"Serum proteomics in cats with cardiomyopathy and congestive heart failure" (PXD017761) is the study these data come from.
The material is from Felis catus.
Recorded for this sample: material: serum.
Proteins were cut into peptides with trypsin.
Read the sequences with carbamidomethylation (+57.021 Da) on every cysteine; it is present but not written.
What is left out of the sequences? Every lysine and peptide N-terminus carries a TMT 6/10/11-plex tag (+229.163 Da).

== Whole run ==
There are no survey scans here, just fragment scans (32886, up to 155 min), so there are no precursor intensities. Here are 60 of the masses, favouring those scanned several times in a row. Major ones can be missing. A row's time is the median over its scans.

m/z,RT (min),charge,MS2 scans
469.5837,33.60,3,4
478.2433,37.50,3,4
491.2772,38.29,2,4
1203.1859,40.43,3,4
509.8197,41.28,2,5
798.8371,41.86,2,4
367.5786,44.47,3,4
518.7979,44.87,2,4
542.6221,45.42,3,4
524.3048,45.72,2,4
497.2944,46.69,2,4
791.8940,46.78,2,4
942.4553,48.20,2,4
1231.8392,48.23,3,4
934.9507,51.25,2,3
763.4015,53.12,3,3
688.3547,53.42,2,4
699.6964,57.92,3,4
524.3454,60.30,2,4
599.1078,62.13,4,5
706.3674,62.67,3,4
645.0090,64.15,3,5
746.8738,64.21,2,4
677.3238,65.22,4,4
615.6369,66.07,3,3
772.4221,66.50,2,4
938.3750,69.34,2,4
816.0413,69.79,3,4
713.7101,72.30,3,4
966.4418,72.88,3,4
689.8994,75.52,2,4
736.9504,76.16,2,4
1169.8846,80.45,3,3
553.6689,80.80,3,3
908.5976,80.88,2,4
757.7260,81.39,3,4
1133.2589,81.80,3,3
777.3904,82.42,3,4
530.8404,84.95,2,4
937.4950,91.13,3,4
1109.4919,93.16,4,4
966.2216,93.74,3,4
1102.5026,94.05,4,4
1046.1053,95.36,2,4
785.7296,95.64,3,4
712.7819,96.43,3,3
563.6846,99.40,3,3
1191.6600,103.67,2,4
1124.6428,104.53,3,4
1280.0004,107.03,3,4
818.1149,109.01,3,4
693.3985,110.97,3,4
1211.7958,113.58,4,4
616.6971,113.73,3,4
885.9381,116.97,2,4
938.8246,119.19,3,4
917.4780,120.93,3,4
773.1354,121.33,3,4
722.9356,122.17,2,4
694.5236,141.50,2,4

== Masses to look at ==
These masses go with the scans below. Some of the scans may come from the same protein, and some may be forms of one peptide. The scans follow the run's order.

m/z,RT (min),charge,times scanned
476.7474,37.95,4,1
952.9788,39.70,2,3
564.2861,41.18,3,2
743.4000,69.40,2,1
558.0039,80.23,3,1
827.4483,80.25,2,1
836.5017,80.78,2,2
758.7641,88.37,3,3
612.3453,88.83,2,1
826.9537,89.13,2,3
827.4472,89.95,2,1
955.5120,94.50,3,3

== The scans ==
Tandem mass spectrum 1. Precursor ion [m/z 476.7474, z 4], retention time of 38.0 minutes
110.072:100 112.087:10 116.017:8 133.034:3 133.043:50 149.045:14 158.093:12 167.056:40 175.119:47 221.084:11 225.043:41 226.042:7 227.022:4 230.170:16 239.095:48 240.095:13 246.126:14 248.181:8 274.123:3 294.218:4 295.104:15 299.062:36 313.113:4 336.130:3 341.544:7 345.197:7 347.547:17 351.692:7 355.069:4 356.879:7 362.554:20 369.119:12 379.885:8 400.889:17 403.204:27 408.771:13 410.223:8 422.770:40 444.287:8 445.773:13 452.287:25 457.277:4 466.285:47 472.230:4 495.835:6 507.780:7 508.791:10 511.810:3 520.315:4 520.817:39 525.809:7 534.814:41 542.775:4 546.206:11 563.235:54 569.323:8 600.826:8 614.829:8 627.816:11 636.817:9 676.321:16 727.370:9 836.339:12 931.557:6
Ions assigned: H immonium = 110.072; R-17 immonium = 112.087; C(cam) immonium = 133.043; y1-17 = 158.093; y1 = 175.119; whole tag = 230.170; int CI-28 = 246.126; int CI = 274.123; b1^2 = 294.218; b5^3 = 356.879; y4 = 403.204; b6^3 = 410.223; b3^2 = 422.770; b4-18^2 = 457.277; b4^2 = 466.285; b5-18^2 = 525.809; b5^2 = 534.814; y5-17 = 546.206; y5 = 563.235; b6^2 = 614.829; y6 = 676.321; b4 = 931.557
What it could be: {"KQESHCICGNGR": 0.99}
Protein: Alpha-2-macroglobulin (A2M, A0ABI7YCN6)

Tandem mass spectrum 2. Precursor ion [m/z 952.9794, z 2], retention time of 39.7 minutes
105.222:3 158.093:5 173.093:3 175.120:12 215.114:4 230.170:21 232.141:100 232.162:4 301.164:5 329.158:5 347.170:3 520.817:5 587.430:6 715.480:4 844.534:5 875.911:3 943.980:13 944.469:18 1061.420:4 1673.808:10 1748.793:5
Ions assigned: y1-17 = 158.093; y1 = 175.120; y2-17 = 215.114; whole tag = 230.170; y2 = 232.141; y3-18 = 329.158; y3 = 347.170; b1 = 587.430; b2 = 715.480; b3 = 844.534; p-18^2 = 943.980; p-17^2 = 944.469; y9 = 1061.420; b10 = 1673.808
What it could be: {"KQESHCICGN(deam)GR": 0.99}
Protein: Alpha-2-macroglobulin (A2M, A0ABI7YCN6)

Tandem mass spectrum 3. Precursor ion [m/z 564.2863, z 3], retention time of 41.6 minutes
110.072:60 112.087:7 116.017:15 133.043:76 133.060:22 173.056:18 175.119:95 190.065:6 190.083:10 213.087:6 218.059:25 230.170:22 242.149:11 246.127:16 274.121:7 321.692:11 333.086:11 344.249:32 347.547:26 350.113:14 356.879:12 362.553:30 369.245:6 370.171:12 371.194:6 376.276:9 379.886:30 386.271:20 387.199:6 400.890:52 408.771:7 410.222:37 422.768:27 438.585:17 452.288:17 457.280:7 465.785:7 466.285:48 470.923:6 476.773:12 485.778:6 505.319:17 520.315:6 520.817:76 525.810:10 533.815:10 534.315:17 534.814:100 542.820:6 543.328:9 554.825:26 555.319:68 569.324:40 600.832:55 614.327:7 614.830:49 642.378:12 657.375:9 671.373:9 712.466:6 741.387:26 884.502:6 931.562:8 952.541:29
Against scan 1, this peptide measures about 213.12 Da lighter. Shared peaks include scan 1's b3^2, b4, b4^2, b5^2 and b6^2. Shifted by that mass: scan 1's y4 to 190.083 (y2 here), y5 to 350.113 (y3 here).
Ions assigned: H immonium = 110.072; C(cam) immonium = 133.043; y1 = 133.060; y2-17 = 173.056; y2 = 190.083; whole tag = 230.170; y3-17 = 333.086; y3 = 350.113; b3^2 = 422.768; b4-18^2 = 457.280; b4^2 = 466.285; b5-18^2 = 525.810; b5^2 = 534.814; b6^2 = 614.830; b7^2 = 671.373; b4 = 931.562
What it could be: {"KQESHCICGN": 0.99}
Protein: Alpha-2-macroglobulin (A2M, A0ABI7YCN6)

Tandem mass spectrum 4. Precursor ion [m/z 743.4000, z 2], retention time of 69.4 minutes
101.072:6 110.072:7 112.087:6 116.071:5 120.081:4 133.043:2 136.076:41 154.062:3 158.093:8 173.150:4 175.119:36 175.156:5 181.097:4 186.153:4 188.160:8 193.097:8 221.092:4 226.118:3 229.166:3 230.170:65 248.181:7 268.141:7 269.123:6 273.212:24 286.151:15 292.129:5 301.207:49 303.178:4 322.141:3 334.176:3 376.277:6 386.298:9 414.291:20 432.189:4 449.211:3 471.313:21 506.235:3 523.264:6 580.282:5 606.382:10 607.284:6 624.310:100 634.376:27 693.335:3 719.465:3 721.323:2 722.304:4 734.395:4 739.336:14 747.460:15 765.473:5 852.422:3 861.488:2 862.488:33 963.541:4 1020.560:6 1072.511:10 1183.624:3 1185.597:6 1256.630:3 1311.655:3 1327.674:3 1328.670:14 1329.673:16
Ions assigned: Q immonium = 101.072; R-17 immonium = 112.087; Y immonium = 136.076; y1-17 = 158.093; y1 = 175.119; int GY-28 = 193.097; int GY = 221.092; whole tag = 230.170; a1 = 273.212; y2-17 = 286.151; int YQ = 292.129; b1 = 301.207; y2 = 303.178; int TGY = 322.141; int IGY = 334.176; a2 = 386.298; b2 = 414.291; y3-17 = 449.211; b3 = 471.313; y4-17 = 506.235; y4 = 523.264; a4 = 606.382; y5-17 = 607.284; y5 = 624.310; b4 = 634.376; a5 = 719.465; y6-18 = 721.323; y6-17 = 722.304; p-18^2 = 734.395; y6 = 739.336; b5 = 747.460; y7 = 852.422; b6 = 862.488; b7 = 963.541; b8 = 1020.560; y9 = 1072.511; b9 = 1183.624; y10 = 1185.597
What it could be: {"AIGYLN(deam)TGYQR": 0.99}
Protein: Alpha-2-macroglobulin (A2M, A0ABI7YCN6)

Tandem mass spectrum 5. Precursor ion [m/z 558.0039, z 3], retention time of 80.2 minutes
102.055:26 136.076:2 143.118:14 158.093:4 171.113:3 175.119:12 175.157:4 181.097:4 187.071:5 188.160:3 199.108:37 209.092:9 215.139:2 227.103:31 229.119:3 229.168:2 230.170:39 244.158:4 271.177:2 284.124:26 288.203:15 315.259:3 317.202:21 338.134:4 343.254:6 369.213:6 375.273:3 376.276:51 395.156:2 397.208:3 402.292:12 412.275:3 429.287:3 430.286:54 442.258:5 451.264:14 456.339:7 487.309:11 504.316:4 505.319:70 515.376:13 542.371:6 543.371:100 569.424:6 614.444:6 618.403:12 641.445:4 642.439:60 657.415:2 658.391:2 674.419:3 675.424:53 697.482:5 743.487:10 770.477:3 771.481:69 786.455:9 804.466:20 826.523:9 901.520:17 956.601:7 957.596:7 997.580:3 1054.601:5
Ions assigned: E immonium = 102.055; int GL-28 = 143.118; int GL = 171.113; int EG = 187.071; int EP-28 = 199.108; int EP-18 = 209.092; int EP = 227.103; int VE = 229.119; whole tag = 230.170; y2-18^2 = 244.158; int PEG = 284.124; b1 = 317.202; y1 = 376.276; int PEGL = 397.208; a2 = 402.292; b2-18 = 412.275; b2 = 430.286; y6-18^2 = 442.258; y6^2 = 451.264; y2-18 = 487.309; y2 = 505.319; a3 = 515.376; b3 = 543.371; a4 = 614.444; y3 = 618.403; b4 = 642.439; y4-18 = 657.415; y4 = 675.424; a5 = 743.487; b5 = 771.481; y5-18 = 786.455; y5 = 804.466; y6 = 901.520; b7 = 997.580; b8 = 1054.601
What it could be: {"SLLVEPEGLEK": 0.99}
Protein: Alpha-2-macroglobulin (A2M, A0ABI7YCN6)

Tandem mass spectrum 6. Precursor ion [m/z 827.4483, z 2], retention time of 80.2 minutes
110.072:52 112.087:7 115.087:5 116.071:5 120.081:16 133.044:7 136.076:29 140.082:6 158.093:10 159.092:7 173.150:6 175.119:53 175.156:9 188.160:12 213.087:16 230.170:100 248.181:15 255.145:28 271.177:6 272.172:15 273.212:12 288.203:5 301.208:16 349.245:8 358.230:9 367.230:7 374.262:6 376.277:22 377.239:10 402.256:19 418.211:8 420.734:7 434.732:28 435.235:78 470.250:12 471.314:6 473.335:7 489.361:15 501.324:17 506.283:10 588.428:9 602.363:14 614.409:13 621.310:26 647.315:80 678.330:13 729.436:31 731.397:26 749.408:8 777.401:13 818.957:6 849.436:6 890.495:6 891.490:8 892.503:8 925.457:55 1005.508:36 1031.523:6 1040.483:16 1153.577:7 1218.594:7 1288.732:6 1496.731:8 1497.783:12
Ions assigned: R-17 immonium = 112.087; C(cam) immonium = 133.044; Y immonium = 136.076; y1-17 = 158.093; y1 = 175.119; whole tag = 230.170; y2-17 = 271.177; a1 = 273.212; y2 = 288.203; b1 = 301.208; a2 = 374.262; b2 = 402.256; b3 = 501.324; b4 = 614.409; b5 = 729.436; b6 = 892.503; y7 = 925.457; y8 = 1040.483; y9 = 1153.577
What it could be: {"ATVLN(deam)YLSNCIR": 0.99}
Protein: Alpha-2-macroglobulin (A2M, A0ABI7YCN6)

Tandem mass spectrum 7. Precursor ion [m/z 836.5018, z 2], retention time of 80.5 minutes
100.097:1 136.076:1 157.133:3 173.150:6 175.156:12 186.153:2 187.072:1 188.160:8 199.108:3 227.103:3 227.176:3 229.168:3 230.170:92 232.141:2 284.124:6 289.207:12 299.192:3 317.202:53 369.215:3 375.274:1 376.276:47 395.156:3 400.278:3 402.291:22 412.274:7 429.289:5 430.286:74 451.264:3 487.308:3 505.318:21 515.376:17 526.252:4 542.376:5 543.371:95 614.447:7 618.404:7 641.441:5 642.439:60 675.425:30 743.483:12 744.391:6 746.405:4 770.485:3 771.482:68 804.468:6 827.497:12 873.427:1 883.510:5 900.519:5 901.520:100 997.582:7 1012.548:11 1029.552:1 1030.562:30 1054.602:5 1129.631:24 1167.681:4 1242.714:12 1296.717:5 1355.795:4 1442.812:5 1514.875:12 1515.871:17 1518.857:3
Same neutral mass as scan 5, at another charge and at about the same time. Recurring here: that scan's b8, y1, y2, y3, y4, y5, y6 and y6^2.
Ions assigned: int EG = 187.072; int EP-28 = 199.108; int EP = 227.103; int LL = 227.176; whole tag = 230.170; int PEG = 284.124; a1 = 289.207; b1 = 317.202; y1 = 376.276; a2 = 402.291; b2-18 = 412.274; b2 = 430.286; y6^2 = 451.264; y2-18 = 487.308; y2 = 505.318; a3 = 515.376; int PEGLE = 526.252; b3 = 543.371; a4 = 614.447; y3 = 618.404; b4 = 642.439; y4 = 675.425; a5 = 743.483; b5 = 771.482; y5 = 804.468; p-18^2 = 827.497; y6-18 = 883.510; y6 = 901.520; b7 = 997.582; y7-18 = 1012.548; y7 = 1030.562; b8 = 1054.602; y8 = 1129.631; b9 = 1167.681; y9 = 1242.714; b10 = 1296.717; y10 = 1355.795
What it could be: {"SLLVEPEGLEK": 0.99}
Protein: Alpha-2-macroglobulin (A2M, A0ABI7YCN6)

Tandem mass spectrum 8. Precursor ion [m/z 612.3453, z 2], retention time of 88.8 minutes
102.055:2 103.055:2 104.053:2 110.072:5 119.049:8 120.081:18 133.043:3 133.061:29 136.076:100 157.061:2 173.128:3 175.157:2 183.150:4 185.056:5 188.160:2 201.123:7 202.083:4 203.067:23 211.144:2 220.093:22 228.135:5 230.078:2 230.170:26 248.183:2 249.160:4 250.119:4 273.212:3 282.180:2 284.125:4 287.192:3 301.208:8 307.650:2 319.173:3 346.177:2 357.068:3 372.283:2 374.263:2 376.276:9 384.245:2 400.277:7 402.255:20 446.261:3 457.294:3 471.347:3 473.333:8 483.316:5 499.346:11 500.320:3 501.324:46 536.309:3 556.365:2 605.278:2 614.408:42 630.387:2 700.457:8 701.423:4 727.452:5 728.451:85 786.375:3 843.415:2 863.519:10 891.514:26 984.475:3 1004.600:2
Relative to scan 6, this peptide measures about 430.21 Da lighter. Shared peaks include that scan's b1, b2, b3 and b4.
Ions assigned: y1 = 133.061; Y immonium = 136.076; int TV-28 = 173.128; int TV = 201.123; y2-18 = 202.083; y2-17 = 203.067; y2 = 220.093; int LN = 228.135; whole tag = 230.170; a1 = 273.212; b1 = 301.208; a2 = 374.263; b2-18 = 384.245; b2 = 402.255; a3 = 473.333; b3-18 = 483.316; b3 = 501.324; b4 = 614.408; a5 = 700.457; b5 = 728.451; a6 = 863.519; b6 = 891.514; b7 = 1004.600
What it could be: {"ATVLNYLSN": 0.99}
Protein: Alpha-2-macroglobulin (A2M, A0ABI7YCN6)

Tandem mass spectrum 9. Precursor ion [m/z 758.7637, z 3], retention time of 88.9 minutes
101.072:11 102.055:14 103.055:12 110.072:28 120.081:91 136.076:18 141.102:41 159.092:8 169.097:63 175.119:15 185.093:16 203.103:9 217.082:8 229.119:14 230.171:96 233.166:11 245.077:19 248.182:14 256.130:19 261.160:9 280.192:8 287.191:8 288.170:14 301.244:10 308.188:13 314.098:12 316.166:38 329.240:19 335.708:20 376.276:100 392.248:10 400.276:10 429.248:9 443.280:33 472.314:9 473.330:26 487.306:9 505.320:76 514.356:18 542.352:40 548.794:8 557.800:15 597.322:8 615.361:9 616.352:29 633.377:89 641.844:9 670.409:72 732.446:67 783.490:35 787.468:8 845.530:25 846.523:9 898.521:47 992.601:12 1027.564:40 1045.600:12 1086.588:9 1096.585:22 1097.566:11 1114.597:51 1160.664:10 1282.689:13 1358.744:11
Ions assigned: Q immonium = 101.072; E immonium = 102.055; F immonium = 120.081; int PA-28 = 141.102; int PA = 169.097; int SP = 185.093; int ES = 217.082; int LD = 229.119; whole tag = 230.171; int FL-28 = 233.166; int DE = 245.077; int SPA = 256.130; int FL = 261.160; a1 = 301.244; y3-18^2 = 308.188; int PAF = 316.166; b1 = 329.240; y1 = 376.276; int PAFL = 429.248; b2 = 443.280; y2-18 = 487.306; y2 = 505.320; a3 = 514.356; b3 = 542.352; y3-18 = 615.361; y3-17 = 616.352; y3 = 633.377; b4 = 670.409; y4 = 732.446; b5 = 783.490; y5 = 845.530; b6 = 898.521; y6 = 992.601; b7 = 1027.564; b8-18 = 1096.585; b8-17 = 1097.566; b8 = 1114.597; b10 = 1282.689; y10-18 = 1358.744
What it could be: {"VNVQLDESPAFLVQEK": 0.99}
Protein: Alpha-2-macroglobulin (A2M, A0ABI7YCN6)

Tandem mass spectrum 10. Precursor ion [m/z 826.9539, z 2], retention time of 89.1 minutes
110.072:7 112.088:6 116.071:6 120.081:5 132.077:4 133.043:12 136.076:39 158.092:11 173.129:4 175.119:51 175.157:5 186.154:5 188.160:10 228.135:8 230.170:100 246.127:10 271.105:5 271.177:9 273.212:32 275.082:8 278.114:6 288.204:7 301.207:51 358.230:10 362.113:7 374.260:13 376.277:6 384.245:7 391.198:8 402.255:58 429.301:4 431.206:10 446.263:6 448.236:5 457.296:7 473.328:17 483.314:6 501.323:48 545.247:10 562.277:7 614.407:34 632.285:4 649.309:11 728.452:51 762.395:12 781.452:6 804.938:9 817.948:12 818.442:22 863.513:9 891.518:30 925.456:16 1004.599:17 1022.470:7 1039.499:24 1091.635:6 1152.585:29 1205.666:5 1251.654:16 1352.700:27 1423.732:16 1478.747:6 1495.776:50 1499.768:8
Against scan 6, this peptide measures about 0.99 Da lighter. Shared peaks include scan 6's b1, b2, b3, b4, y1, y2 and y7. Moved by the same mass: that scan's b5 to 728.452, b6 to 891.518, y8 to 1039.499, y9 to 1152.585.
Ions assigned: R-17 immonium = 112.088; C(cam) immonium = 133.043; Y immonium = 136.076; y1-17 = 158.092; y1 = 175.119; int LN = 228.135; whole tag = 230.170; y2-17 = 271.177; a1 = 273.212; int NC = 275.082; int NY = 278.114; y2 = 288.204; b1 = 301.207; int SNC = 362.113; a2 = 374.260; b2-18 = 384.245; int LNY = 391.198; b2 = 402.255; y3-17 = 431.206; y3 = 448.236; a3 = 473.328; b3-18 = 483.314; b3 = 501.323; y4-17 = 545.247; y4 = 562.277; b4 = 614.407; y5-17 = 632.285; y5 = 649.309; b5 = 728.452; y6 = 762.395; p-18^2 = 817.948; p-17^2 = 818.442; b6 = 891.518; y7 = 925.456; b7 = 1004.599; y8-17 = 1022.470; y8 = 1039.499; b8 = 1091.635; y9 = 1152.585; b9 = 1205.666; y10 = 1251.654; y11 = 1352.700
What it could be: {"ATVLNYLSNCIR": 0.99}
Protein: Alpha-2-macroglobulin (A2M, A0ABI7YCN6)

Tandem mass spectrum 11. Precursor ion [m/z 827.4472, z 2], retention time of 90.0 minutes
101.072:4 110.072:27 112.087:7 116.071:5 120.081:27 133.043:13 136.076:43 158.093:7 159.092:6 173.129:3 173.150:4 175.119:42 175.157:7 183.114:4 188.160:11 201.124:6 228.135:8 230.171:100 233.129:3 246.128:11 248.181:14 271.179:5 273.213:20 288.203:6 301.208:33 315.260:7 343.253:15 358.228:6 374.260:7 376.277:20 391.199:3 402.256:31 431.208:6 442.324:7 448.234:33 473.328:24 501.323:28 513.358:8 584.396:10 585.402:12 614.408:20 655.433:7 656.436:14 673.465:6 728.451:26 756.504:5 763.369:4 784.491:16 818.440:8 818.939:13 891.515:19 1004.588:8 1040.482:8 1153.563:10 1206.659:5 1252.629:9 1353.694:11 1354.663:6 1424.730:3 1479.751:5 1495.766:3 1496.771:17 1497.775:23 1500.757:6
The same precursor as scan 6, but 10 min later. A modification may sit on another residue here, which would move the fragments between the two sites. The peaks in common include scan 6's b1, b2, b3, b4, y1, y2, y8 and y9.
Ions assigned: R-17 immonium = 112.087; C(cam) immonium = 133.043; Y immonium = 136.076; y1-17 = 158.093; int TV-28 = 173.129; y1 = 175.119; int TV-18 = 183.114; int TV = 201.124; int LN = 228.135; whole tag = 230.171; y2-17 = 271.179; a1 = 273.213; y2 = 288.203; b1 = 301.208; a2 = 374.260; int LNY = 391.199; b2 = 402.256; y3-17 = 431.208; y3 = 448.234; a3 = 473.328; b3 = 501.323; b4 = 614.408; b5 = 728.451; p-18^2 = 818.440; p-17^2 = 818.939; b6 = 891.515; y8 = 1040.482; y9 = 1153.563; b9 = 1206.659; y10 = 1252.629; y11 = 1353.694
What it could be: {"ATVLNYLSN(deam)CIR": 0.99}
Protein: Alpha-2-macroglobulin (A2M, A0ABI7YCN6)

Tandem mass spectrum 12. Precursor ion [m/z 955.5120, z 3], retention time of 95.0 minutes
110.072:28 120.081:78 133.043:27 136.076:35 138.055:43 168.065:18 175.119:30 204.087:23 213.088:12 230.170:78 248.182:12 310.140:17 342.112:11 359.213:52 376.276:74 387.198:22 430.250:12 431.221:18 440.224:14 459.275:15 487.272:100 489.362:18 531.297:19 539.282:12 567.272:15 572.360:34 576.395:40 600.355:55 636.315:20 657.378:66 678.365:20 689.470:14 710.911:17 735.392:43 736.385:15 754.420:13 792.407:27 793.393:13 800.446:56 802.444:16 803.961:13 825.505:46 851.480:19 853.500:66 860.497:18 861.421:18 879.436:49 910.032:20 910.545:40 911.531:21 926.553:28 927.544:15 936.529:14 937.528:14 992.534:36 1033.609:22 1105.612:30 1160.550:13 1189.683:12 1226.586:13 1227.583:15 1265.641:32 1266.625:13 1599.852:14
Ions assigned: F immonium = 120.081; C(cam) immonium = 133.043; whole tag = 230.170; int PPD = 310.140; b1 = 359.213; y1 = 376.276; b2 = 430.250; y2 = 489.362; b3 = 531.297; y3 = 576.395; b4 = 678.365; y4 = 689.470; b5 = 792.407; y13^2 = 800.446; b6-18 = 861.421; b6 = 879.436; b7 = 992.534; y7 = 1033.609; b8 = 1105.612; y9 = 1189.683; b9 = 1265.641; y13 = 1599.852
What it could be: {"EATFNSLLCPPDTGVSEQLSLK": 0.99}
Protein: Alpha-2-macroglobulin (A2M, A0ABI7YCN6)

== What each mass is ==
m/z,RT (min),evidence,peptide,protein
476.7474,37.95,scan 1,KQESHCICGNGR,A2M
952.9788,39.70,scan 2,KQESHCICGN(deam)GR,A2M
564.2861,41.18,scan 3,KQESHCICGN,A2M
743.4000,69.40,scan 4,AIGYLN(deam)TGYQR,A2M
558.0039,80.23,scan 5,SLLVEPEGLEK,A2M
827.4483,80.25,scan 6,ATVLN(deam)YLSNCIR,A2M
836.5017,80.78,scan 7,SLLVEPEGLEK,A2M
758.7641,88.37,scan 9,VNVQLDESPAFLVQEK,A2M
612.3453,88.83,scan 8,ATVLNYLSN,A2M
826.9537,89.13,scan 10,ATVLNYLSNCIR,A2M
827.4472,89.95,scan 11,ATVLNYLSN(deam)CIR,A2M
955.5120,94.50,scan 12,EATFNSLLCPPDTGVSEQLSLK,A2M

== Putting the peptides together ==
- Scans 1, 2, 3, 4, 5, 6, 7, 8, 9, 10, 11 and 12: 8 peptides of Alpha-2-macroglobulin (A2M, A0ABI7YCN6). These scans cover residues 804-843, 892-924 and 994-1004 of its 1464 residues.